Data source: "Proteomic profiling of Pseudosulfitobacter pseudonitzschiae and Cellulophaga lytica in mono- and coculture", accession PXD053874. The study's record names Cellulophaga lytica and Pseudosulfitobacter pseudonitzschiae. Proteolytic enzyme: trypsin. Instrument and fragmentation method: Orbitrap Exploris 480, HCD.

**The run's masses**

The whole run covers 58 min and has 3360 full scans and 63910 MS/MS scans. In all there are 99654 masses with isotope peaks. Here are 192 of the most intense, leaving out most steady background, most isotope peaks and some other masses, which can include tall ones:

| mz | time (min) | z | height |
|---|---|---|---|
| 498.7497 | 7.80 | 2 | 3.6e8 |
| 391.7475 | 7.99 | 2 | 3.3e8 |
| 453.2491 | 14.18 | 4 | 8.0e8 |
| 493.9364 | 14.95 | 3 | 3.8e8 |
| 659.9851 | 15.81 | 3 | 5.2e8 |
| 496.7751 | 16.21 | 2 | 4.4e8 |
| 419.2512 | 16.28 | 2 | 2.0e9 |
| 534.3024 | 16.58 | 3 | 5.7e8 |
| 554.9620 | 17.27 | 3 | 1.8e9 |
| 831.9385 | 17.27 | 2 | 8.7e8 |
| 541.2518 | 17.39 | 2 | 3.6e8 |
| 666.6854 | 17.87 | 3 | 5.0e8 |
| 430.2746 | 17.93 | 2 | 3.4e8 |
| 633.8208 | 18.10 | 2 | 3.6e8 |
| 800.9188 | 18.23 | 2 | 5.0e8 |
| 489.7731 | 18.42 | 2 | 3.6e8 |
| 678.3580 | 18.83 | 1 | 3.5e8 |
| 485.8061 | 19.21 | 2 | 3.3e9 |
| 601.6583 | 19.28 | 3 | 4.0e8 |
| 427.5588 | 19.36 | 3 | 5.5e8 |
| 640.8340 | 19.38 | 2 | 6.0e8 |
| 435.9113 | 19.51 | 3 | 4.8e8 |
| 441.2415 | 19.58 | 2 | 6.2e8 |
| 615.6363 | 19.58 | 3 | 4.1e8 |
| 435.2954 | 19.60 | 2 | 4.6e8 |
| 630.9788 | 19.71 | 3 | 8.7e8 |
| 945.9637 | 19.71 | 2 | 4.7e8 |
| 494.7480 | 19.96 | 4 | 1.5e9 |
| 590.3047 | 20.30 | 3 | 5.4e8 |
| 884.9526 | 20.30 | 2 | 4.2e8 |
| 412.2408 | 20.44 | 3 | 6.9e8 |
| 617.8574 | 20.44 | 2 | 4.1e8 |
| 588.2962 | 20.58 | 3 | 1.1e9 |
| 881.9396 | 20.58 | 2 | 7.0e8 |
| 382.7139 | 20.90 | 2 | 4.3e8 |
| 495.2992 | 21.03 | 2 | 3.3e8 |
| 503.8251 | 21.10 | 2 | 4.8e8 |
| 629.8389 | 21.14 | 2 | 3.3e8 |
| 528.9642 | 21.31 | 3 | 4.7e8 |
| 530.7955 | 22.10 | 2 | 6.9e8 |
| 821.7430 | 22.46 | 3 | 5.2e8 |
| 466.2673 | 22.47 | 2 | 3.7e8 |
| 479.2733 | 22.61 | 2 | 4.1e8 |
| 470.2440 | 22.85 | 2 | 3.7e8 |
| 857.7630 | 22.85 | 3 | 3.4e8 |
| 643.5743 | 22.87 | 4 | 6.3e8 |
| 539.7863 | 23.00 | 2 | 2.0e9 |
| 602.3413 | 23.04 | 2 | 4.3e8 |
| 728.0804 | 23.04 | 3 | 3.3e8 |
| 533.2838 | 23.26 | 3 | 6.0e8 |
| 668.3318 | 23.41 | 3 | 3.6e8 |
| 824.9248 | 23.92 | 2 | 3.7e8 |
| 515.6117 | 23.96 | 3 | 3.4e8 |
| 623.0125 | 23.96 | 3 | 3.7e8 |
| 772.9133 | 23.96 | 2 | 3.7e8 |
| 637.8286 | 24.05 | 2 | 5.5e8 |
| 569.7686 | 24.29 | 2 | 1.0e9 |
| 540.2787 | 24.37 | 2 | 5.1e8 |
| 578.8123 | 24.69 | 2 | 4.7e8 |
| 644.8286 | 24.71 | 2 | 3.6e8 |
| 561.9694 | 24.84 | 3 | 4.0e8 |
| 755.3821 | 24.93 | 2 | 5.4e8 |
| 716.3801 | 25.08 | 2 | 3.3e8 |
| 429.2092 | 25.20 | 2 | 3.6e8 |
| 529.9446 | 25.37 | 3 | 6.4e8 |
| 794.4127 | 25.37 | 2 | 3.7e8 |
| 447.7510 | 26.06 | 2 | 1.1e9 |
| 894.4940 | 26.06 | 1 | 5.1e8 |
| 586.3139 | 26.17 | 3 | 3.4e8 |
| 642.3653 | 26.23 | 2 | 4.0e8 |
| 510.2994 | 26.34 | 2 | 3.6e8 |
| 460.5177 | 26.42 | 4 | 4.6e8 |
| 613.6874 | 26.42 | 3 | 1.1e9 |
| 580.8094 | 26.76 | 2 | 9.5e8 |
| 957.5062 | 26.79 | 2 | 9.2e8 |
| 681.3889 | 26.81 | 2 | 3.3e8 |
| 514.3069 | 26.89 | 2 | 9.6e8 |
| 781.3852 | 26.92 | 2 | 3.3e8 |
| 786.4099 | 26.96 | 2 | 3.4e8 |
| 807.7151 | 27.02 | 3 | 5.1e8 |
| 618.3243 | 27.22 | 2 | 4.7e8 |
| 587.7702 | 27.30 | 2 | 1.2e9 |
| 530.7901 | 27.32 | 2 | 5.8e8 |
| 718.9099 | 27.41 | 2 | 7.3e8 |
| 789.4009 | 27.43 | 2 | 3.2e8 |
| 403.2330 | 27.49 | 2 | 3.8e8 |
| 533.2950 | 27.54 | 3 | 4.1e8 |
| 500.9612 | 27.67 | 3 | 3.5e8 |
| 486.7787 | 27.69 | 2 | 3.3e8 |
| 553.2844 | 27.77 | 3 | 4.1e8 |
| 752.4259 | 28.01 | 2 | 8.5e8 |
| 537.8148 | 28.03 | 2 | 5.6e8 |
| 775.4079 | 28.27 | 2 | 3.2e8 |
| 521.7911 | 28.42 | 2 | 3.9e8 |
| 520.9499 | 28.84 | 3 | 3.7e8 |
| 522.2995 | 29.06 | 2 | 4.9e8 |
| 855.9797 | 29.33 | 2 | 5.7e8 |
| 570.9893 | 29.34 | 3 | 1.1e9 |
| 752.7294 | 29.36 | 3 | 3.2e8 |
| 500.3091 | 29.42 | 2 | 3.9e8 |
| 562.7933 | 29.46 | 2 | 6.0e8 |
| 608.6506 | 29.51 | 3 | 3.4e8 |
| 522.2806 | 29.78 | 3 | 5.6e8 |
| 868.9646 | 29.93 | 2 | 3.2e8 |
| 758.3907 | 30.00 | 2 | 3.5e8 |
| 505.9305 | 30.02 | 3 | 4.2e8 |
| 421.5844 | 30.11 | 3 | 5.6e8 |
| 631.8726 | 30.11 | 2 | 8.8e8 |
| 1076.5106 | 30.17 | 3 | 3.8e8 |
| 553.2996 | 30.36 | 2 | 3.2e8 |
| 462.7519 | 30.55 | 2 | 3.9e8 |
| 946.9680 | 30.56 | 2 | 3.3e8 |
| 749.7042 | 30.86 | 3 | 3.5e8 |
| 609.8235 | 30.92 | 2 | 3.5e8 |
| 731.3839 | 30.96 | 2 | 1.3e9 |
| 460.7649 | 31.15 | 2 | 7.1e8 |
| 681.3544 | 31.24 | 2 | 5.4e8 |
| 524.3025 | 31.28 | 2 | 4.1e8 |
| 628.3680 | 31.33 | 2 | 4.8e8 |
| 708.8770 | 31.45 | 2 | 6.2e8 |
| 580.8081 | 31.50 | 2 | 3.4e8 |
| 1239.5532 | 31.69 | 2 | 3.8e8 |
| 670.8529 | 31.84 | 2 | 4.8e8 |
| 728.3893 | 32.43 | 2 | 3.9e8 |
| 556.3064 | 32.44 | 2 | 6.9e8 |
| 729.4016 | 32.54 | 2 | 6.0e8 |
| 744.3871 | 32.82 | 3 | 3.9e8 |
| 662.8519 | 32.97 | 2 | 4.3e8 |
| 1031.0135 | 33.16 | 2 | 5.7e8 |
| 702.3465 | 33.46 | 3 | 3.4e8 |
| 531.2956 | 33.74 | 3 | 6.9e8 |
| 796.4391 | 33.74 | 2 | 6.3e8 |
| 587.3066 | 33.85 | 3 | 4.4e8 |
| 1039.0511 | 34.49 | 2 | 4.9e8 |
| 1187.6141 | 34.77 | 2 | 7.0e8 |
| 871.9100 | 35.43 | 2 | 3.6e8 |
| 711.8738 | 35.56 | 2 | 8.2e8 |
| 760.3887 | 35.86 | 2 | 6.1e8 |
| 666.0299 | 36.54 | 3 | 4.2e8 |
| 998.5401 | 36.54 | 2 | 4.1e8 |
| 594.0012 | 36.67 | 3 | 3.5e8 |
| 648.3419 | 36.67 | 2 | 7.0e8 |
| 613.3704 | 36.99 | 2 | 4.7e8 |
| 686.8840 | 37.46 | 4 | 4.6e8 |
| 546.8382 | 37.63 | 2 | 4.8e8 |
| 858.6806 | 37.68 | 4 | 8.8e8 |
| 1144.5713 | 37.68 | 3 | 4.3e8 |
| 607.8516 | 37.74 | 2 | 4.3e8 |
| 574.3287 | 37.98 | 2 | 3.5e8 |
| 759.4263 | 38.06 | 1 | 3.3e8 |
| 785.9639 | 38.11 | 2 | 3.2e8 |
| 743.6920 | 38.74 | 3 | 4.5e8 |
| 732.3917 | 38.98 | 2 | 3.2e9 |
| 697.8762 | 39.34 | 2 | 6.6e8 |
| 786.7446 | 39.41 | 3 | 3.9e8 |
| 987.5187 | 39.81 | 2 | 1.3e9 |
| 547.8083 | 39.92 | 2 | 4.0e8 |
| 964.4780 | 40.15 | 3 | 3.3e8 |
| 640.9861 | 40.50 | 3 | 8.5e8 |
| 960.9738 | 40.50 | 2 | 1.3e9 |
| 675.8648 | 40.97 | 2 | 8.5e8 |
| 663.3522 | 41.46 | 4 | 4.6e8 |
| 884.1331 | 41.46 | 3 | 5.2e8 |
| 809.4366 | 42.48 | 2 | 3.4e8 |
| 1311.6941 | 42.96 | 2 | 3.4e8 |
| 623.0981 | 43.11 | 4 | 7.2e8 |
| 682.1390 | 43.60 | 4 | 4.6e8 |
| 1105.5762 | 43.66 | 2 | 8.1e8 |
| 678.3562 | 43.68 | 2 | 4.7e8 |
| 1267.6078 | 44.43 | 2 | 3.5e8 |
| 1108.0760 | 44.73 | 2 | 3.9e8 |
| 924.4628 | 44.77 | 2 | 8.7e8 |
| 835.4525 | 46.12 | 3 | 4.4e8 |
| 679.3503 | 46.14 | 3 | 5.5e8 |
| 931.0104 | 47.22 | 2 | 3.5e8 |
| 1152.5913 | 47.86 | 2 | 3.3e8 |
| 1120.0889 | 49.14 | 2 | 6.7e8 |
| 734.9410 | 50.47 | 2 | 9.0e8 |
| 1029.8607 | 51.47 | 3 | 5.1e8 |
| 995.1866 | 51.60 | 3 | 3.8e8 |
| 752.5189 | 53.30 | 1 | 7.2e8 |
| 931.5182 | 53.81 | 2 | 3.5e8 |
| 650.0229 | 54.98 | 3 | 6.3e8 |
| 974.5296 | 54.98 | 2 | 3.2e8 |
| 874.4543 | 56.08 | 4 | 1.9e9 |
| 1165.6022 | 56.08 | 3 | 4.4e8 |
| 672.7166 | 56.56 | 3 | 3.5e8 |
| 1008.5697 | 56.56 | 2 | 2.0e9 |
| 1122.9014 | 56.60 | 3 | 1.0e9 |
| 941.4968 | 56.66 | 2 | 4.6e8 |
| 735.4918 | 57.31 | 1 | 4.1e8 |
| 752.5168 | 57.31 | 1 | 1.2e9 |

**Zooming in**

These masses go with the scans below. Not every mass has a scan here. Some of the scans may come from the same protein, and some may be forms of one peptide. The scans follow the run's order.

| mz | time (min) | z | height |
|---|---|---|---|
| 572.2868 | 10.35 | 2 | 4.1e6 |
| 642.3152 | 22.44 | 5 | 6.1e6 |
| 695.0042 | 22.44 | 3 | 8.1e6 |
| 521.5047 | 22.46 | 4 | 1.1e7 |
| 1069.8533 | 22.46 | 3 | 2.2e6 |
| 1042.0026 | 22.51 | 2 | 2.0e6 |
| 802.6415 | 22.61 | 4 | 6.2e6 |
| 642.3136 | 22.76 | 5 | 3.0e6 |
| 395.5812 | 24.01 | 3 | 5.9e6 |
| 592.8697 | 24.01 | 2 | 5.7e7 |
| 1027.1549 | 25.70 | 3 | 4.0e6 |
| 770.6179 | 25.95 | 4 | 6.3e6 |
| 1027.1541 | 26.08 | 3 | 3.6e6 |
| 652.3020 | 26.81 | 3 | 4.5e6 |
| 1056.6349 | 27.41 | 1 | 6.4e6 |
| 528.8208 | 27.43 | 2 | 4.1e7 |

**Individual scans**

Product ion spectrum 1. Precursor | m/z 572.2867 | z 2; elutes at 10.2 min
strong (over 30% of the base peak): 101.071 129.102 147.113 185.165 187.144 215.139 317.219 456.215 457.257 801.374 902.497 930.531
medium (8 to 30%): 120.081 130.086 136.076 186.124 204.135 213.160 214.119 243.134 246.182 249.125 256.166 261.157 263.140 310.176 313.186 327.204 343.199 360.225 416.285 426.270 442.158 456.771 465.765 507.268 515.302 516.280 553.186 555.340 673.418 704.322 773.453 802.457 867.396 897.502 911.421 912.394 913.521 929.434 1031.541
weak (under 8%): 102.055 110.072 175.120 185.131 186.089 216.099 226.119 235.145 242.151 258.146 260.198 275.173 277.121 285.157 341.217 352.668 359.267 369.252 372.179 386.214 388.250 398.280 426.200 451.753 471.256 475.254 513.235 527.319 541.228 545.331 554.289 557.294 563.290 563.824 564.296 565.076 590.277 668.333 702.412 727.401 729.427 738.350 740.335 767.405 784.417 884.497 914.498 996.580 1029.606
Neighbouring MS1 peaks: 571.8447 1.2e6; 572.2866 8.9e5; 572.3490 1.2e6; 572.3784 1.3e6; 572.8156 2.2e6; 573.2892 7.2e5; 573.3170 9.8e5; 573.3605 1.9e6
Fragment matches: 147.113 -> y1 +K, 261.157 -> y2 +N, 360.225 -> y3 +V, 475.254 -> y4 +D, 590.277 -> y5 +D, 704.322 -> y6 +N, 352.668 -> y6++, 801.374 -> y7 +P, 929.434 -> y8 +Q, 215.139 -> b2 +TI, 343.199 -> b3 +Q, 554.289 -> b5 +PN, 129.102 -> y1-H2O, 130.086 -> y1-NH3, 911.421 -> y8-H2O, 912.394 -> y8-NH3, 456.215 -> y8-H2O++, 187.144 -> a2, 563.290 -> p-H2O++, 442.158 -> int PNDD, 541.228 -> int PNDDV, 101.071 -> imm(Q)
Best candidate: TIQPNDDVNK
Confidence: 0.99
Source protein: Fumarate hydratase class II (fumC, F0RAG1)
Probably co-isolated: IEEANEALKK, 2+, precursor 572.82. Ions: 243.134 -> b2, 372.179 -> b3, 702.412 -> y6, 773.453 -> y7, 902.497 -> y8, 1031.541 -> y9

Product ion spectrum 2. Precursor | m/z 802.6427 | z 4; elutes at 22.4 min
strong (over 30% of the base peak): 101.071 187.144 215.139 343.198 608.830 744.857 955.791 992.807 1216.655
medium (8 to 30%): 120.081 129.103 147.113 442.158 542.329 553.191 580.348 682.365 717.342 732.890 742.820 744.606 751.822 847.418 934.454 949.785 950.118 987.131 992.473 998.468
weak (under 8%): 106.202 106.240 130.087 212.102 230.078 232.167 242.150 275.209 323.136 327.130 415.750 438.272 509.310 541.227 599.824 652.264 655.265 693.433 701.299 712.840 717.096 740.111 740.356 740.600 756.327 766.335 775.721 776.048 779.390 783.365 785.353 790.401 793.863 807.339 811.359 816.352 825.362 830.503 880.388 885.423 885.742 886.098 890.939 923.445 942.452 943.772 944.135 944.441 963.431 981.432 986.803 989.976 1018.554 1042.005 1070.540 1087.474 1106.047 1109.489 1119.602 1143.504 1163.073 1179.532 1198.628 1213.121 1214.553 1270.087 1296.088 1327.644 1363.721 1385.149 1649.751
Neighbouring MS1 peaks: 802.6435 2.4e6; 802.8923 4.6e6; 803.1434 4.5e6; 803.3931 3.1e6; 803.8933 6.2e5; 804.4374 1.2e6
Against scan 1, the neutral mass is about 2063.98 Da heavier. Shared peaks include scan 1's b2, b3 and y1.
Fragment matches: 147.113 -> y1 +K, 275.209 -> y2 +K, 438.272 -> y3 +Y, 509.310 -> y4 +A, 580.348 -> y5 +A, 693.433 -> y6 +I, 415.750 -> y7++ +H, 1018.554 -> y9 +GM, 1119.602 -> y10 +T, 1216.655 -> y11 +P, 608.830 -> y11++, 1363.721 -> y12 +F, 682.365 -> y12++, 732.890 -> y13++ +T, 790.401 -> y14++ +D, 847.418 -> y15++ +N, 890.939 -> y16++ +S, 934.454 -> y17++ +S, 1042.005 -> y19++ +SQ, 1106.047 -> y20++ +K, 1163.073 -> y21++ +N, 775.721 -> y21+++, 1327.644 -> y24++ +DDV, 885.423 -> y24+++, 923.445 -> y25+++ +N, 955.791 -> y26+++ +P, 717.096 -> y26++++, 215.139 -> b2 +TI, 343.198 -> b3 +Q, 129.103 -> y1-H2O, 130.087 -> y1-NH3, 1198.628 -> y11-H2O, 599.824 -> y11-H2O++, 989.976 -> y18-NH3++, 766.335 -> b7-H2O, 187.144 -> a2, 212.102 -> int PN, 230.078 -> int ND, 242.150 -> int IQ, 327.130 -> int PND, 442.158 -> int PNDD, 541.227 -> int PNDDV, 101.071 -> imm(Q), 120.081 -> imm(F), 717.342 -> y26++++ M+1
Best candidate: TIQPNDDVNKSQSSNDTFPTGMHIAAYKK
Confidence: 0.99
Source protein: Fumarate hydratase class II (fumC, F0RAG1)

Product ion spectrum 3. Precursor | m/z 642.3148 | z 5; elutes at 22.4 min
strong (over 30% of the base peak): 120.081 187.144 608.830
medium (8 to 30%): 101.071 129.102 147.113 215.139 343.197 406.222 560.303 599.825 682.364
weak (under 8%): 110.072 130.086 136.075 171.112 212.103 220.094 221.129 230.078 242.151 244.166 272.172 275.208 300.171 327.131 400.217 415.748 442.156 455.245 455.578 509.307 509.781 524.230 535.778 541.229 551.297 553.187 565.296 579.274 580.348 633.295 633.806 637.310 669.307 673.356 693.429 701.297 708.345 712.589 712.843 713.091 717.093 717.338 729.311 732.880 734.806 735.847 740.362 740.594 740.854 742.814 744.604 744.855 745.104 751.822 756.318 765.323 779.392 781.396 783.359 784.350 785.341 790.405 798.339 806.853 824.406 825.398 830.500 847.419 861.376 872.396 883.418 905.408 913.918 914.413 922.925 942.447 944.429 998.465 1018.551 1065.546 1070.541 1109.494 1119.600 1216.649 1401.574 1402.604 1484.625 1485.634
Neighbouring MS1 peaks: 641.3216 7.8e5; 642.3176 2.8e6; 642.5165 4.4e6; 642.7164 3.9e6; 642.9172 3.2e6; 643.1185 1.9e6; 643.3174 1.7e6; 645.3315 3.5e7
Same neutral mass as scan 2, in a different charge state and at about the same time. Shared peaks include scan 2's y9, y10, y11, y11++, y12++, y13++, y14++ and y15++.
Fragment matches: 147.113 -> y1 +K, 275.208 -> y2 +K, 509.307 -> y4 +AY, 580.348 -> y5 +A, 693.429 -> y6 +I, 830.500 -> y7 +H, 415.748 -> y7++, 1018.551 -> y9 +GM, 509.781 -> y9++, 1119.600 -> y10 +T, 560.303 -> y10++, 1216.649 -> y11 +P, 608.830 -> y11++, 406.222 -> y11+++, 682.364 -> y12++ +F, 455.245 -> y12+++, 732.880 -> y13++ +T, 790.405 -> y14++ +D, 847.419 -> y15++ +N, 215.139 -> b2 +TI, 343.197 -> b3 +Q, 784.350 -> b7, 883.418 -> b8 +V, 872.396 -> b16++, 922.925 -> b17++ +T, 129.102 -> y1-H2O, 130.086 -> y1-NH3, 551.297 -> y10-H2O++, 599.825 -> y11-H2O++, 673.356 -> y12-H2O++, 781.396 -> y14-H2O++, 913.918 -> b17-H2O++, 914.413 -> b17-NH3++, 187.144 -> a2, 212.103 -> int PN, 230.078 -> int ND, 242.151 -> int IQ, 327.131 -> int PND, 442.156 -> int PNDD, 524.230 -> int PTGMH, 541.229 -> int PNDDV, 637.310 -> int PTGMHI, 101.071 -> imm(Q), 110.072 -> imm(H), 120.081 -> imm(F), 136.075 -> imm(Y), 455.578 -> y12+++ M+1
Best candidate: TIQPNDDVNKSQSSNDTFPTGMHIAAYKK
Confidence: 0.99
Source protein: Fumarate hydratase class II (fumC, F0RAG1)

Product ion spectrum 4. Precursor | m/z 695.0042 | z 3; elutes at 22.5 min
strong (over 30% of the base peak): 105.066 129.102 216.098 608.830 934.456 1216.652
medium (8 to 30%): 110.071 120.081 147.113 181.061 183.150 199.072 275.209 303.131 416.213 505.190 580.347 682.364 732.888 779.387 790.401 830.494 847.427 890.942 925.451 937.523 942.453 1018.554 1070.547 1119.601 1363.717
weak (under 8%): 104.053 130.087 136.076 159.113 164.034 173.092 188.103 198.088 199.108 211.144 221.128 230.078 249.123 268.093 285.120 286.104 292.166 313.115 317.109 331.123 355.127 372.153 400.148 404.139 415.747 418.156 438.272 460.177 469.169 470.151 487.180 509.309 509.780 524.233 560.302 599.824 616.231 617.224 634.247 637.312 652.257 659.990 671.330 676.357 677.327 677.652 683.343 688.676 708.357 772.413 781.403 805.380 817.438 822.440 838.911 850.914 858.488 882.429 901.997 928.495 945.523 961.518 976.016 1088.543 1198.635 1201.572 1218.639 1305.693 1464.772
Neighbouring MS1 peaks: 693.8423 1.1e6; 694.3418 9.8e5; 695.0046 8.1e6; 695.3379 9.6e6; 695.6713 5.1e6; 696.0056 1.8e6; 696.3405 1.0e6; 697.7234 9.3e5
Against scan 3, the neutral mass is about 1124.55 Da lighter. The peaks in common include scan 3's y10, y10++, y11, y11++, y12++, y13++, y14++ and y15++.
Fragment matches: 147.113 -> y1 +K, 275.209 -> y2 +K, 438.272 -> y3 +Y, 509.309 -> y4 +A, 580.347 -> y5 +A, 830.494 -> y7 +HI, 415.747 -> y7++, 1018.554 -> y9 +GM, 509.780 -> y9++, 1119.601 -> y10 +T, 560.302 -> y10++, 1216.652 -> y11 +P, 608.830 -> y11++, 1363.717 -> y12 +F, 682.364 -> y12++, 1464.772 -> y13 +T, 732.888 -> y13++, 790.401 -> y14++ +D, 847.427 -> y15++ +N, 890.942 -> y16++ +S, 934.456 -> y17++ +S, 216.098 -> b2 +SQ, 303.131 -> b3 +S, 129.102 -> y1-H2O, 130.087 -> y1-NH3, 1198.635 -> y11-H2O, 599.824 -> y11-H2O++, 781.403 -> y14-H2O++, 838.911 -> y15-NH3++, 882.429 -> y16-NH3++, 925.451 -> y17-H2O++, 198.088 -> b2-H2O, 199.072 -> b2-NH3, 285.120 -> b3-H2O, 286.104 -> b3-NH3, 372.153 -> b4-H2O, 487.180 -> b5-NH3, 188.103 -> a2, 199.108 -> int PT, 221.128 -> int TF-CO, 230.078 -> int ND, 249.123 -> int TF, 292.166 -> int YK, 313.115 -> int NDT-H2O, 317.109 -> int SND, 331.123 -> int NDT, 404.139 -> int SSND, 418.156 -> int SNDT, 524.233 -> int PTGMH, 637.312 -> int PTGMHI, 104.053 -> imm(M), 110.071 -> imm(H), 120.081 -> imm(F), 136.076 -> imm(Y)
Best candidate: SQSSNDTFPTGMHIAAYKK
Confidence: 0.99
Source protein: Fumarate hydratase class II (fumC, F0RAG1)

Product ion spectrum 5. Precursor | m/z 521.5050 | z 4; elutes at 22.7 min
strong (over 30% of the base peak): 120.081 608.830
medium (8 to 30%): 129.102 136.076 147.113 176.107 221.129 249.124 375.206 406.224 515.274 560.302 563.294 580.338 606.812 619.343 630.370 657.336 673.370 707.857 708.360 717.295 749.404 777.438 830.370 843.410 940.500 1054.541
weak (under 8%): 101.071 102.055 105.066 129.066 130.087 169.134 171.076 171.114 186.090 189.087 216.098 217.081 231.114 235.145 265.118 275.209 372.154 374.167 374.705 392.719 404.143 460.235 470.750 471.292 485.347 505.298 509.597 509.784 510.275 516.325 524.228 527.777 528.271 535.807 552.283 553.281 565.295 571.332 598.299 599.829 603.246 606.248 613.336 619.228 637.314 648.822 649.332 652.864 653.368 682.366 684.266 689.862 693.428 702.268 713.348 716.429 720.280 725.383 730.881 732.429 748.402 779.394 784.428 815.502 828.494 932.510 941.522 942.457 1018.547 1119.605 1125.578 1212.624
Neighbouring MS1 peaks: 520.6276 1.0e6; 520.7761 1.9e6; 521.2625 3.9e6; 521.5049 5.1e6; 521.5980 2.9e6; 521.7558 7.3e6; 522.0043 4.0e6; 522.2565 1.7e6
Same neutral mass as scan 4, in a different charge state and at about the same time. The peaks in common include that scan's y2, y5, y9, y9++, y10, y10++, y11++ and y12++.
Fragment matches: 147.113 -> y1 +K, 275.209 -> y2 +K, 580.338 -> y5 +AAY, 693.428 -> y6 +I, 1018.547 -> y9 +GMH, 509.784 -> y9++, 1119.605 -> y10 +T, 560.302 -> y10++, 608.830 -> y11++ +P, 406.224 -> y11+++, 682.366 -> y12++ +F, 216.098 -> b2 +SQ, 619.228 -> b6, 720.280 -> b7 +T, 129.102 -> y1-H2O, 130.087 -> y1-NH3, 599.829 -> y11-H2O++, 673.370 -> y12-H2O++, 372.154 -> b4-H2O, 702.268 -> b7-H2O, 404.143 -> int SSND, 524.228 -> int PTGMH, 637.314 -> int PTGMHI, 101.071 -> imm(Q), 120.081 -> imm(F), 136.076 -> imm(Y)
Best candidate: SQSSNDTFPTGMHIAAYKK
Confidence: 0.99
Source protein: Fumarate hydratase class II (fumC, F0RAG1)

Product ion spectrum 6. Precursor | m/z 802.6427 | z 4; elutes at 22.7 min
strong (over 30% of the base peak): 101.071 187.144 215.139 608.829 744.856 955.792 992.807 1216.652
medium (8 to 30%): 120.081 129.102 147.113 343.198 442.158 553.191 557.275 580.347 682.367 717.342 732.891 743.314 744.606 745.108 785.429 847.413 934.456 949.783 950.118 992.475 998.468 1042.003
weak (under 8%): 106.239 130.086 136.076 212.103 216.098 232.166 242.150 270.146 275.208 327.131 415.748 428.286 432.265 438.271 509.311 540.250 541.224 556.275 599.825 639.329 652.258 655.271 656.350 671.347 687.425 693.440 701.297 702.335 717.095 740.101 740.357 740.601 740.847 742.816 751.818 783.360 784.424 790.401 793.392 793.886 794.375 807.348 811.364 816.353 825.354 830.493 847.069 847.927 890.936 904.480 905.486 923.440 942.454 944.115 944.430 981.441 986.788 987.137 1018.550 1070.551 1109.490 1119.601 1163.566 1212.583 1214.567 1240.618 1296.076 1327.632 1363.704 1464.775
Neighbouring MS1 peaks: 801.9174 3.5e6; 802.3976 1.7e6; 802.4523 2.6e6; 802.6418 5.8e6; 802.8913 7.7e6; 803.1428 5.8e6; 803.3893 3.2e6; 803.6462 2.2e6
Same precursor as scan 2 and at about the same time. Recurring here: scan 2's y15++, y16++, y17++, y19++, y24++, y25+++, y26+++ and y26++++.
Fragment matches: 147.113 -> y1 +K, 275.208 -> y2 +K, 438.271 -> y3 +Y, 509.311 -> y4 +A, 580.347 -> y5 +A, 693.440 -> y6 +I, 830.493 -> y7 +H, 415.748 -> y7++, 1018.550 -> y9 +GM, 1119.601 -> y10 +T, 1216.652 -> y11 +P, 608.829 -> y11++, 1363.704 -> y12 +F, 682.367 -> y12++, 1464.775 -> y13 +T, 732.891 -> y13++, 790.401 -> y14++ +D, 847.413 -> y15++ +N, 890.936 -> y16++ +S, 934.456 -> y17++ +S, 998.468 -> y18++ +Q, 1042.003 -> y19++ +S, 847.069 -> y23+++, 1327.632 -> y24++ +D, 923.440 -> y25+++ +N, 955.792 -> y26+++ +P, 717.095 -> y26++++, 215.139 -> b2 +TI, 343.198 -> b3 +Q, 1212.583 -> b11, 129.102 -> y1-H2O, 130.086 -> y1-NH3, 599.825 -> y11-H2O++, 187.144 -> a2, 212.103 -> int PN, 216.098 -> int SQ, 242.150 -> int IQ, 327.131 -> int PND, 442.158 -> int PNDD, 541.224 -> int PNDDV, 655.271 -> int PNDDVN, 101.071 -> imm(Q), 120.081 -> imm(F), 136.076 -> imm(Y), 717.342 -> y26++++ M+1
Best candidate: TIQPNDDVNKSQSSNDTFPTGMHIAAYKK
Confidence: 0.99
Source protein: Fumarate hydratase class II (fumC, F0RAG1)

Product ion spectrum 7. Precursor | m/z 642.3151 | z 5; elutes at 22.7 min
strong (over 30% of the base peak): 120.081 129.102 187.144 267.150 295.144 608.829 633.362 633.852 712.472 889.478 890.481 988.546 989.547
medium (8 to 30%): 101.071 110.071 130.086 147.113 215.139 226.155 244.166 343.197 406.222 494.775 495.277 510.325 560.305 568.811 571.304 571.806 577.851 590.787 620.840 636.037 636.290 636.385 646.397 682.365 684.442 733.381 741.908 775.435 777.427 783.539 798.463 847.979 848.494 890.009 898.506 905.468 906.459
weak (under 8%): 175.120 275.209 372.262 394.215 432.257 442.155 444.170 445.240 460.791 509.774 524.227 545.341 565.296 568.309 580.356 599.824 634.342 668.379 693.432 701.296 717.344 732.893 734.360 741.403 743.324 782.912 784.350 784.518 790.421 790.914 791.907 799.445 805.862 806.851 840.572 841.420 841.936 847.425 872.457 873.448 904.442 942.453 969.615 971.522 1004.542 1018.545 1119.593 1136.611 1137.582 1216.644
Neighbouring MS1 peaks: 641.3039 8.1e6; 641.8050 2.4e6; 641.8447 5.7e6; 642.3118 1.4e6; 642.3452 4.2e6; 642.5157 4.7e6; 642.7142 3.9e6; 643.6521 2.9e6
Same precursor as scan 3 and at about the same time. The peaks in common include scan 3's y10, y10++, y11, y11++, y11+++, y12++, y13++ and y15++.
Fragment matches: 147.113 -> y1 +K, 275.209 -> y2 +K, 693.432 -> y6, 1018.545 -> y9 +GMH, 509.774 -> y9++, 1119.593 -> y10 +T, 560.305 -> y10++, 1216.644 -> y11 +P, 608.829 -> y11++, 406.222 -> y11+++, 682.365 -> y12++ +F, 732.893 -> y13++ +T, 847.425 -> y15++ +ND, 215.139 -> b2 +TI, 343.197 -> b3 +Q, 784.350 -> b7, 129.102 -> y1-H2O, 130.086 -> y1-NH3, 599.824 -> y11-H2O++, 187.144 -> a2, 442.155 -> int PNDD, 444.170 -> int NDDV, 524.227 -> int PTGMH, 101.071 -> imm(Q), 110.071 -> imm(H), 120.081 -> imm(F)
Best candidate: TIQPNDDVNKSQSSNDTFPTGMHIAAYKK
Confidence: 0.90
Source protein: Fumarate hydratase class II (fumC, F0RAG1)

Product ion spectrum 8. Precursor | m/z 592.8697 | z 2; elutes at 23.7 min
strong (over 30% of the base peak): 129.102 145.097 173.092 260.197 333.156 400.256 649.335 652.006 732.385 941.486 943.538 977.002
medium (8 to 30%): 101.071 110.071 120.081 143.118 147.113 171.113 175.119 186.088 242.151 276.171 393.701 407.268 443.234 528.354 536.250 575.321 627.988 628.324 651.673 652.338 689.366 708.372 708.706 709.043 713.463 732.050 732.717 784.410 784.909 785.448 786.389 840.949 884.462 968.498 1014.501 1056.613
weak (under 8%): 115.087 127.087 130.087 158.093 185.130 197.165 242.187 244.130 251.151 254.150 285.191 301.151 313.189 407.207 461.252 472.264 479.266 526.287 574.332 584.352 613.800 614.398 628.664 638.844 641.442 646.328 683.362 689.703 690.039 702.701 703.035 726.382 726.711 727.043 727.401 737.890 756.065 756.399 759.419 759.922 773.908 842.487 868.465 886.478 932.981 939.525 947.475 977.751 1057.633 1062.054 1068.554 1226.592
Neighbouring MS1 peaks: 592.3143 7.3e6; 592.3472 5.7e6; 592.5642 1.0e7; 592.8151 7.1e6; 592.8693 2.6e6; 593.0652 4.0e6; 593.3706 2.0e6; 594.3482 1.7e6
Fragment matches: 147.113 -> y1 +K, 400.256 -> y4 +PGV, 614.398 -> y6 +TI, 713.463 -> y7 +V, 842.487 -> y8 +E, 943.538 -> y9 +T, 1056.613 -> y10 +I, 242.187 -> b2 +KI, 129.102 -> y1-H2O, 130.087 -> y1-NH3, 285.191 -> y3-H2O, 584.352 -> p-NH3++
Best candidate: KITEVTIPGVK
Confidence: 0.90
Source protein: Fumarate hydratase class II (fumC, F0RAG1)

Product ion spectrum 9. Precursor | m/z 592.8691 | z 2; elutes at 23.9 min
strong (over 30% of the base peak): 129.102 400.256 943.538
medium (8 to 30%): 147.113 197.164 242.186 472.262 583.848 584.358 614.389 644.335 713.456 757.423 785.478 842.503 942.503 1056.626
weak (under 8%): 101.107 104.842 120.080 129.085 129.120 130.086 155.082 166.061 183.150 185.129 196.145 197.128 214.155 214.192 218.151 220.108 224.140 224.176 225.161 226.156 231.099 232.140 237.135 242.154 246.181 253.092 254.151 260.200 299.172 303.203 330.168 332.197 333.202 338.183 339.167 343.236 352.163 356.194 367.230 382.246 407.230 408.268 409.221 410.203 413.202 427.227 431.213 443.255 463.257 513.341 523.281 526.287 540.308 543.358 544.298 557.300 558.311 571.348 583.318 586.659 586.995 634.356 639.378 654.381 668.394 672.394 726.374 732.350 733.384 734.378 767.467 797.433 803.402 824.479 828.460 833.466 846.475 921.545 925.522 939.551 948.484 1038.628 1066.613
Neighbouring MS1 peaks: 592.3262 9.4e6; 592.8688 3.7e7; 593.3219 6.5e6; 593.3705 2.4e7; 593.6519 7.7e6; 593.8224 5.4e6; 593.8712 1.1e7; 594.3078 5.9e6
The same precursor as scan 8 and at about the same time. The peaks in common include scan 8's b2, y1, y4, y6, y7, y8, y9 and y10.
Fragment matches: 147.113 -> y1 +K, 246.181 -> y2 +V, 303.203 -> y3 +G, 400.256 -> y4 +P, 513.341 -> y5 +I, 614.389 -> y6 +T, 713.456 -> y7 +V, 842.503 -> y8 +E, 943.538 -> y9 +T, 1056.626 -> y10 +I, 242.186 -> b2 +KI, 343.236 -> b3 +T, 571.348 -> b5 +EV, 672.394 -> b6 +T, 785.478 -> b7 +I, 939.551 -> b9 +PG, 1038.628 -> b10 +V, 129.102 -> y1-H2O, 130.086 -> y1-NH3, 382.246 -> y4-H2O, 224.176 -> b2-H2O, 225.161 -> b2-NH3, 654.381 -> b6-H2O, 767.467 -> b7-H2O, 921.545 -> b9-H2O, 101.107 -> a1, 214.192 -> a2, 584.358 -> p-NH3++, 155.082 -> int PG, 231.099 -> int TE, 254.151 -> int PGV, 330.168 -> int TEV, 431.213 -> int TEVT
Best candidate: KITEVTIPGVK
Confidence: 0.99
Source protein: Fumarate hydratase class II (fumC, F0RAG1)

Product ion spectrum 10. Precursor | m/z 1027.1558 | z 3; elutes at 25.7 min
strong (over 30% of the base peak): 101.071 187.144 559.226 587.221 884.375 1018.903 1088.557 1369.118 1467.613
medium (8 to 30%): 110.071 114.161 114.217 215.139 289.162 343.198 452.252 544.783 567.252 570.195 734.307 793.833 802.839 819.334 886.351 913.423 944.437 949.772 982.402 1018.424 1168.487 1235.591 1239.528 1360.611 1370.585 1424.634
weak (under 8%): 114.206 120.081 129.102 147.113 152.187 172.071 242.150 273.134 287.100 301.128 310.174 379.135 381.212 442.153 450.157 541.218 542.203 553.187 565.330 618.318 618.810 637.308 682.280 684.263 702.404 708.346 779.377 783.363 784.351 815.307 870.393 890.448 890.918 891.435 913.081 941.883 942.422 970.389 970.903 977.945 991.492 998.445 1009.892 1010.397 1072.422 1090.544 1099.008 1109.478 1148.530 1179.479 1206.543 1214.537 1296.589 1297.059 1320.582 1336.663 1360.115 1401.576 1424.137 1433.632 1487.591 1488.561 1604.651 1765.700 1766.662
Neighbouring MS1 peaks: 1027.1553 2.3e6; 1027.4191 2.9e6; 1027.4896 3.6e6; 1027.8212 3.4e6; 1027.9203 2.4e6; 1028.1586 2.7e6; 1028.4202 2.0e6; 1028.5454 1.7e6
Against scan 3, the neutral mass is about 128.09 Da lighter. Shared peaks include that scan's b2, b3, b7 and y1. Moved by the same mass: scan 3's y4 to 381.212 (y3 here), y5 to 452.252 (y4 here), y6 to 565.330 (y5 here), y7 to 702.404 (y6 here), y9 to 890.448 (y8 here).
Fragment matches: 147.113 -> y1 +K, 310.174 -> y2 +Y, 381.212 -> y3 +A, 452.252 -> y4 +A, 565.330 -> y5 +I, 702.404 -> y6 +H, 890.448 -> y8 +GM, 991.492 -> y9 +T, 1088.557 -> y10 +P, 544.783 -> y10++, 618.318 -> y11++ +F, 1336.663 -> y12 +T, 783.363 -> y14++ +ND, 870.393 -> y16++ +SS, 977.945 -> y18++ +SQ, 1099.008 -> y20++ +NK, 1148.530 -> y21++ +V, 1320.582 -> y24++ +NDD, 1369.118 -> y25++ +P, 913.081 -> y25+++, 215.139 -> b2 +TI, 343.198 -> b3 +Q, 784.351 -> b7, 129.102 -> y1-H2O, 1360.115 -> y25-H2O++, 1360.611 -> y25-NH3++, 1424.137 -> y26-H2O++, 1424.634 -> y26-NH3++, 187.144 -> a2, 442.153 -> int PNDD, 541.218 -> int PNDDV, 637.308 -> int PTGMHI, 101.071 -> imm(Q), 110.071 -> imm(H), 120.081 -> imm(F), 913.423 -> y25+++ M+1
Best candidate: TIQPNDDVNKSQSSNDTFPTGMHIAAYK
Confidence: 0.99
Source protein: Fumarate hydratase class II (fumC, F0RAG1)

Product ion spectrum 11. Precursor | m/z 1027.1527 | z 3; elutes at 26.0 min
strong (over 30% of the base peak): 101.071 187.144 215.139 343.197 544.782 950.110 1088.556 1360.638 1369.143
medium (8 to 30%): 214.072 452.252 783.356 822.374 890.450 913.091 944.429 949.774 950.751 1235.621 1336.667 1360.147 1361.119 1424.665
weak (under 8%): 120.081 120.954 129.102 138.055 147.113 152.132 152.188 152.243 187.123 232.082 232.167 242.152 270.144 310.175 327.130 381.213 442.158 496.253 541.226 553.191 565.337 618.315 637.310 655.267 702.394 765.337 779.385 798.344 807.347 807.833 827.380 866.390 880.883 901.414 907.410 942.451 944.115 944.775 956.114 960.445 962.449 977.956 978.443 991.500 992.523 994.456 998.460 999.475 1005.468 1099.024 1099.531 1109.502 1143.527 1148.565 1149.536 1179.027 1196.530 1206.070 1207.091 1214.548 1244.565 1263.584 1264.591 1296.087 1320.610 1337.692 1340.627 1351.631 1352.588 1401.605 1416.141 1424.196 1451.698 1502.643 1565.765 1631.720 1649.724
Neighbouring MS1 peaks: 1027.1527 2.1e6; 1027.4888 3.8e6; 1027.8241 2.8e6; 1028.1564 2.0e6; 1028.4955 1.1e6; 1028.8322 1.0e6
The same precursor as scan 10 and at about the same time. Shared peaks include that scan's y10++, y11++, y12, y18++, y20++, y24++, y25++ and y25+++.
Fragment matches: 147.113 -> y1 +K, 310.175 -> y2 +Y, 381.213 -> y3 +A, 452.252 -> y4 +A, 565.337 -> y5 +I, 702.394 -> y6 +H, 890.450 -> y8 +GM, 991.500 -> y9 +T, 496.253 -> y9++, 1088.556 -> y10 +P, 544.782 -> y10++, 1235.621 -> y11 +F, 618.315 -> y11++, 1336.667 -> y12 +T, 1451.698 -> y13 +D, 1565.765 -> y14 +N, 977.956 -> y18++, 1099.024 -> y20++ +NK, 1148.565 -> y21++ +V, 1206.070 -> y22++ +D, 1263.584 -> y23++ +D, 1320.610 -> y24++ +N, 1369.143 -> y25++ +P, 913.091 -> y25+++, 215.139 -> b2 +TI, 343.197 -> b3 +Q, 1340.627 -> b12, 129.102 -> y1-H2O, 1360.147 -> y25-H2O++, 1360.638 -> y25-NH3++, 1424.665 -> y26-NH3++, 866.390 -> b8-NH3, 187.144 -> a2, 242.152 -> int IQ, 327.130 -> int PND, 442.158 -> int PNDD, 541.226 -> int PNDDV, 637.310 -> int PTGMHI, 655.267 -> int PNDDVN, 101.071 -> imm(Q), 120.081 -> imm(F), 1099.531 -> y20++ M+1
Best candidate: TIQPNDDVNKSQSSNDTFPTGMHIAAYK
Confidence: 0.99
Source protein: Fumarate hydratase class II (fumC, F0RAG1)

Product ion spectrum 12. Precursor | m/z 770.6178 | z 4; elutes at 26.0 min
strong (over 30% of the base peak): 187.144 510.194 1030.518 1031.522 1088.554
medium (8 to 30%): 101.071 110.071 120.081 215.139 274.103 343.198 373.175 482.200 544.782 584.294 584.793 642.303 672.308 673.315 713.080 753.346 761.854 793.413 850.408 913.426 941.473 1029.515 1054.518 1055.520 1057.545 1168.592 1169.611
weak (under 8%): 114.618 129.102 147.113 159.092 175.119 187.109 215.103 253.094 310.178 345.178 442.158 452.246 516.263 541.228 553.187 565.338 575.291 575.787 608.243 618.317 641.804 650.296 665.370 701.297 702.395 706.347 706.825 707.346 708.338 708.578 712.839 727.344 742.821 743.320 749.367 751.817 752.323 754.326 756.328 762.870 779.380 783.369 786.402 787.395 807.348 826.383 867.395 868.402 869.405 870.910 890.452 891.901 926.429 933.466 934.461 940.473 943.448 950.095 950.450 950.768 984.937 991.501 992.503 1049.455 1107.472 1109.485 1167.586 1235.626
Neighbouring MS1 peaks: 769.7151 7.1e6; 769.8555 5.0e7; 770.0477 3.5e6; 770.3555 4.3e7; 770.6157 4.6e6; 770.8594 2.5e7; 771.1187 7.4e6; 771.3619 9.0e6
Same neutral mass as scan 10, in a different charge state and at about the same time. Recurring here: that scan's y5, y6, y8, y9, y10, y10++, y11++ and y14++.
Fragment matches: 147.113 -> y1 +K, 310.178 -> y2 +Y, 452.246 -> y4 +AA, 565.338 -> y5 +I, 702.395 -> y6 +H, 890.452 -> y8 +GM, 991.501 -> y9 +T, 1088.554 -> y10 +P, 544.782 -> y10++, 1235.626 -> y11 +F, 618.317 -> y11++, 783.369 -> y14++ +NDT, 215.139 -> b2 +TI, 343.198 -> b3 +Q, 129.102 -> y1-H2O, 187.144 -> a2, 442.158 -> int PNDD, 541.228 -> int PNDDV, 101.071 -> imm(Q), 110.071 -> imm(H), 120.081 -> imm(F), 992.503 -> y9 M+1
Best candidate: TIQPNDDVNKSQSSNDTFPTGMHIAAYK
Confidence: 0.90
Source protein: Fumarate hydratase class II (fumC, F0RAG1)
Probably co-isolated: GAEDHPFLGYNYR, 2+, precursor 769.86. Ions: 175.119 -> y1, 510.194 -> b5, 672.308 -> y5, 867.395 -> b8, 1029.515 -> y8

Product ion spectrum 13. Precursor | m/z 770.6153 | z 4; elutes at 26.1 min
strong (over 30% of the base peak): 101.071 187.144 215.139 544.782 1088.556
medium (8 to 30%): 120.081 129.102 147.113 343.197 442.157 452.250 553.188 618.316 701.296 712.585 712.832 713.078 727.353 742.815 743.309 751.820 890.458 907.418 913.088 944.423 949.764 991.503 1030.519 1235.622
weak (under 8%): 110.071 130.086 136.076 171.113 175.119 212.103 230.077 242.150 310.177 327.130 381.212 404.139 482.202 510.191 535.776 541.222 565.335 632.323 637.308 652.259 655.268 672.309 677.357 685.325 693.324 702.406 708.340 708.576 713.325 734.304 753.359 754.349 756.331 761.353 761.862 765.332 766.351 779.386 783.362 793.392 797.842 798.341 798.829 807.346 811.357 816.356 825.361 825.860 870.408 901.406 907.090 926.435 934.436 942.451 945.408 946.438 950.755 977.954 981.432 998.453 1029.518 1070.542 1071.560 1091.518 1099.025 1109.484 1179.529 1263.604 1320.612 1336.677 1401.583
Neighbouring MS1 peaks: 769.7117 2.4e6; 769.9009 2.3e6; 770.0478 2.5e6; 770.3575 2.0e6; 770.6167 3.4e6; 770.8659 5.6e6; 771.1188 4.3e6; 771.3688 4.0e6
The same neutral mass as scan 11, at another charge and at about the same time. The peaks in common include scan 11's y10++, y11, y11++, y12, y18++, y20++, y24++ and y25+++.
Fragment matches: 147.113 -> y1 +K, 310.177 -> y2 +Y, 381.212 -> y3 +A, 452.250 -> y4 +A, 565.335 -> y5 +I, 890.458 -> y8 +GMH, 991.503 -> y9 +T, 1088.556 -> y10 +P, 544.782 -> y10++, 1235.622 -> y11 +F, 618.316 -> y11++, 1336.677 -> y12 +T, 870.408 -> y16++, 934.436 -> y17++ +Q, 977.954 -> y18++ +S, 1099.025 -> y20++ +NK, 1320.612 -> y24++, 913.088 -> y25+++ +P, 215.139 -> b2 +TI, 343.197 -> b3 +Q, 129.102 -> y1-H2O, 130.086 -> y1-NH3, 1070.542 -> y10-H2O, 535.776 -> y10-H2O++, 187.144 -> a2, 212.103 -> int PN, 230.077 -> int ND, 242.150 -> int IQ, 327.130 -> int PND, 404.139 -> int SSND, 442.157 -> int PNDD, 541.222 -> int PNDDV, 637.308 -> int PTGMHI, 655.268 -> int PNDDVN, 101.071 -> imm(Q), 110.071 -> imm(H), 120.081 -> imm(F), 136.076 -> imm(Y)
Best candidate: TIQPNDDVNKSQSSNDTFPTGMHIAAYK
Confidence: 0.99
Source protein: Fumarate hydratase class II (fumC, F0RAG1)

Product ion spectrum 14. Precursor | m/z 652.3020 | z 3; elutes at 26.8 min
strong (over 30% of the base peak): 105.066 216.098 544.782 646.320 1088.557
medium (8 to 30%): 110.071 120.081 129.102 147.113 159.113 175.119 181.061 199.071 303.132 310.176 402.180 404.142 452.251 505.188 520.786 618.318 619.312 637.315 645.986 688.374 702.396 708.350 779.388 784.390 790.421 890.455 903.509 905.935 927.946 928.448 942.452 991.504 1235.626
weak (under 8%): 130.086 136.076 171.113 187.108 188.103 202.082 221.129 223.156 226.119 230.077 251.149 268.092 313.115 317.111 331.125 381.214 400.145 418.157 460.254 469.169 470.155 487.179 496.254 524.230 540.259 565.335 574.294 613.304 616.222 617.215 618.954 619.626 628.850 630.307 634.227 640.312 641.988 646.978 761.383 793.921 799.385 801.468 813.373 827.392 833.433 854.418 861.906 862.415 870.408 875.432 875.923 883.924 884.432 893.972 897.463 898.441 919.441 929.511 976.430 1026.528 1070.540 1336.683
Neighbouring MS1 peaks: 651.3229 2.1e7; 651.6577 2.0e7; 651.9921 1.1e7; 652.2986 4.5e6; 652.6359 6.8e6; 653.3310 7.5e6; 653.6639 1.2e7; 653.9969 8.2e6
Against scan 4, this peptide measures about 128.11 Da lighter. The peaks in common include that scan's b2, b3 and y1. Moved by the same mass, divided by the ion's charge: that scan's y5 to 452.251 (y4 here), y7 to 702.396 (y6 here), y9 to 890.455 (y8 here), y10 to 991.504 (y9 here), y10++ to 496.254 (y9++ here).
Fragment matches: 147.113 -> y1 +K, 310.176 -> y2 +Y, 381.214 -> y3 +A, 452.251 -> y4 +A, 565.335 -> y5 +I, 702.396 -> y6 +H, 833.433 -> y7 +M, 890.455 -> y8 +G, 991.504 -> y9 +T, 496.254 -> y9++, 1088.557 -> y10 +P, 544.782 -> y10++, 1235.626 -> y11 +F, 618.318 -> y11++, 1336.683 -> y12 +T, 870.408 -> y16++, 216.098 -> b2 +SQ, 303.132 -> b3 +S, 129.102 -> y1-H2O, 130.086 -> y1-NH3, 1070.540 -> y10-H2O, 199.071 -> b2-NH3, 487.179 -> b5-NH3, 188.103 -> a2, 202.082 -> int SN, 223.156 -> int HI-CO, 230.077 -> int ND, 251.149 -> int HI, 313.115 -> int NDT-H2O, 317.111 -> int SND, 331.125 -> int NDT, 404.142 -> int SSND, 418.157 -> int SNDT, 524.230 -> int PTGMH, 637.315 -> int PTGMHI, 110.071 -> imm(H), 120.081 -> imm(F), 136.076 -> imm(Y)
Best candidate: SQSSNDTFPTGMHIAAYK
Confidence: 0.90
Source protein: Fumarate hydratase class II (fumC, F0RAG1)

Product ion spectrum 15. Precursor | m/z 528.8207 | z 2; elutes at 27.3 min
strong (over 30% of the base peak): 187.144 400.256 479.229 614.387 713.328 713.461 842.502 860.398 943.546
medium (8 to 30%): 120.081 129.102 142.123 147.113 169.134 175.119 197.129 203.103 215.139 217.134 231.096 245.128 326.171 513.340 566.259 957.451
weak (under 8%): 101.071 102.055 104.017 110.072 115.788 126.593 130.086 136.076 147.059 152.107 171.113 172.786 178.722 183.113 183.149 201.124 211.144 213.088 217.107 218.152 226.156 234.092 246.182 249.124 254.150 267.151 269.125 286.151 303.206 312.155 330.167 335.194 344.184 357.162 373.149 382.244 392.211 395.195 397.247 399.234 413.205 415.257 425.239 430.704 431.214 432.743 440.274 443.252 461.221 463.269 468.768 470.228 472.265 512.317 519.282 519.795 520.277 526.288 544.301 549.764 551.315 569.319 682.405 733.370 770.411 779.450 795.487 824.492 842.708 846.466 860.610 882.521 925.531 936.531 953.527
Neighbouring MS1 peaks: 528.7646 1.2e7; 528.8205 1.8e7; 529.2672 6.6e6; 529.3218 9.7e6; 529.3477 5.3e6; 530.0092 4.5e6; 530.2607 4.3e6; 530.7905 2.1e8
Relative to scan 9, the neutral mass is about 128.10 Da lighter. Shared peaks include that scan's y2, y3, y4, y5, y6, y7, y8 and y9. Moved by the same mass: that scan's b3 to 215.139 (b2 here), b5 to 443.252 (b4 here), b6 to 544.301 (b5 here).
Fragment matches: 147.113 -> y1 +K, 246.182 -> y2 +V, 303.206 -> y3 +G, 400.256 -> y4 +P, 513.340 -> y5 +I, 614.387 -> y6 +T, 713.461 -> y7 +V, 842.502 -> y8 +E, 943.546 -> y9 +T, 215.139 -> b2 +IT, 344.184 -> b3 +E, 443.252 -> b4 +V, 544.301 -> b5 +T, 129.102 -> y1-H2O, 130.086 -> y1-NH3, 382.244 -> y4-H2O, 824.492 -> y8-H2O, 925.531 -> y9-H2O, 463.269 -> y9-H2O++, 197.129 -> b2-H2O, 326.171 -> b3-H2O, 425.239 -> b4-H2O, 526.288 -> b5-H2O, 187.144 -> a2, 415.257 -> a4, 183.113 -> int VT-H2O, 183.149 -> int IP-CO, 201.124 -> int VT, 203.103 -> int TE-CO, 211.144 -> int IP, 213.088 -> int TE-H2O, 231.096 -> int TE, 254.150 -> int PGV, 312.155 -> int TEV-H2O, 330.167 -> int TEV, 431.214 -> int TEVT, 102.055 -> imm(E)
Best candidate: ITEVTIPGVK
Confidence: 0.99
Source protein: Fumarate hydratase class II (fumC, F0RAG1)

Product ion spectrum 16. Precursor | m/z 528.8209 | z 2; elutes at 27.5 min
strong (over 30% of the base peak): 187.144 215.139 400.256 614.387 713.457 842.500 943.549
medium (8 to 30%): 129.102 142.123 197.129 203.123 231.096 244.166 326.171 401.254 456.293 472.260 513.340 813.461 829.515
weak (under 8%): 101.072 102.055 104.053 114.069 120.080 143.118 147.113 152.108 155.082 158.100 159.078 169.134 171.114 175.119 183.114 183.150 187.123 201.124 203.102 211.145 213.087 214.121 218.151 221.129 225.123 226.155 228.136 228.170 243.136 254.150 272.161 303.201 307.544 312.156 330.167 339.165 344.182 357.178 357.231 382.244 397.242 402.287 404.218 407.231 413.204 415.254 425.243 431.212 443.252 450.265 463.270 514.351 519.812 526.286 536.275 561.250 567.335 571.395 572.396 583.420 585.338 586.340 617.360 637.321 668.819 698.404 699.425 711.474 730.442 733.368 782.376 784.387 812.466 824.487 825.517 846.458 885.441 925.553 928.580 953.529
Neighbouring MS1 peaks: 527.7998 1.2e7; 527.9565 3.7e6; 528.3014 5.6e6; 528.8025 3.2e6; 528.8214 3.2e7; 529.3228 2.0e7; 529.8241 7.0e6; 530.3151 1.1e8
Same precursor as scan 15 and at about the same time. Shared peaks include scan 15's y1, y3, y4, y5, y6, y7, y8 and y9.
Fragment matches: 147.113 -> y1 +K, 303.201 -> y3 +GV, 400.256 -> y4 +P, 513.340 -> y5 +I, 614.387 -> y6 +T, 713.457 -> y7 +V, 357.231 -> y7++, 842.500 -> y8 +E, 943.549 -> y9 +T, 215.139 -> b2 +IT, 344.182 -> b3 +E, 443.252 -> b4 +V, 129.102 -> y1-H2O, 228.170 -> y2-H2O, 382.244 -> y4-H2O, 824.487 -> y8-H2O, 463.270 -> y9-H2O++, 197.129 -> b2-H2O, 326.171 -> b3-H2O, 425.243 -> b4-H2O, 526.286 -> b5-H2O, 187.144 -> a2, 415.254 -> a4, 519.812 -> p-H2O++, 155.082 -> int PG, 183.114 -> int VT-H2O, 183.150 -> int IP-CO, 201.124 -> int VT, 203.102 -> int TE-CO, 211.145 -> int IP, 213.087 -> int TE-H2O, 231.096 -> int TE, 254.150 -> int PGV, 312.156 -> int TEV-H2O, 330.167 -> int TEV, 431.212 -> int TEVT, 102.055 -> imm(E)
Best candidate: ITEVTIPGVK
Confidence: 0.99
Source protein: Fumarate hydratase class II (fumC, F0RAG1)
Probably co-isolated: ELNLEPIAR, 2+, precursor 527.80. Ions: 175.119 -> y1, 243.136 -> b2, 357.178 -> b3, 456.293 -> y4, 585.338 -> y5, 812.466 -> y7, 925.553 -> y8

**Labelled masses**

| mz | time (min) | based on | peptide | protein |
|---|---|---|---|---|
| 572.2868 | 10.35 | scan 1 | TIQPNDDVNK | fumC |
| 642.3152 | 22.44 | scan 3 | TIQPNDDVNKSQSSNDTFPTGMHIAAYKK | fumC |
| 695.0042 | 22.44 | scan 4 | SQSSNDTFPTGMHIAAYKK | fumC |
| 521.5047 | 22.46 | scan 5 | SQSSNDTFPTGMHIAAYKK | fumC |
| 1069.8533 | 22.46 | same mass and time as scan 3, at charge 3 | TIQPNDDVNKSQSSNDTFPTGMHIAAYKK | fumC |
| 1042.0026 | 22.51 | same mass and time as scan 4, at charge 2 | SQSSNDTFPTGMHIAAYKK | fumC |
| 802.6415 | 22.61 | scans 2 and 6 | TIQPNDDVNKSQSSNDTFPTGMHIAAYKK | fumC |
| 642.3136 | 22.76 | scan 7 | TIQPNDDVNKSQSSNDTFPTGMHIAAYKK | fumC |
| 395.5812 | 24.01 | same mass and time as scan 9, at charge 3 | KITEVTIPGVK | fumC |
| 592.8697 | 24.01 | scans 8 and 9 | KITEVTIPGVK | fumC |
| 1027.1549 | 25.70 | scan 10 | TIQPNDDVNKSQSSNDTFPTGMHIAAYK | fumC |
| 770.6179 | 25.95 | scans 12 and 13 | TIQPNDDVNKSQSSNDTFPTGMHIAAYK | fumC |
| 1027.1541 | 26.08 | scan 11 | TIQPNDDVNKSQSSNDTFPTGMHIAAYK | fumC |
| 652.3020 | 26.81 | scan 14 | SQSSNDTFPTGMHIAAYK | fumC |
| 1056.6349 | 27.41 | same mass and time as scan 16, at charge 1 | ITEVTIPGVK | fumC |
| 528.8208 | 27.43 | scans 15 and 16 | ITEVTIPGVK | fumC |

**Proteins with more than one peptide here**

- Scans 1, 2, 3, 4, 5, 6, 7, 8, 9, 10, 11, 12, 13, 14, 15 and 16: 7 peptides of Fumarate hydratase class II (fumC, F0RAG1). These scans cover residues 128-166 of its 465 residues.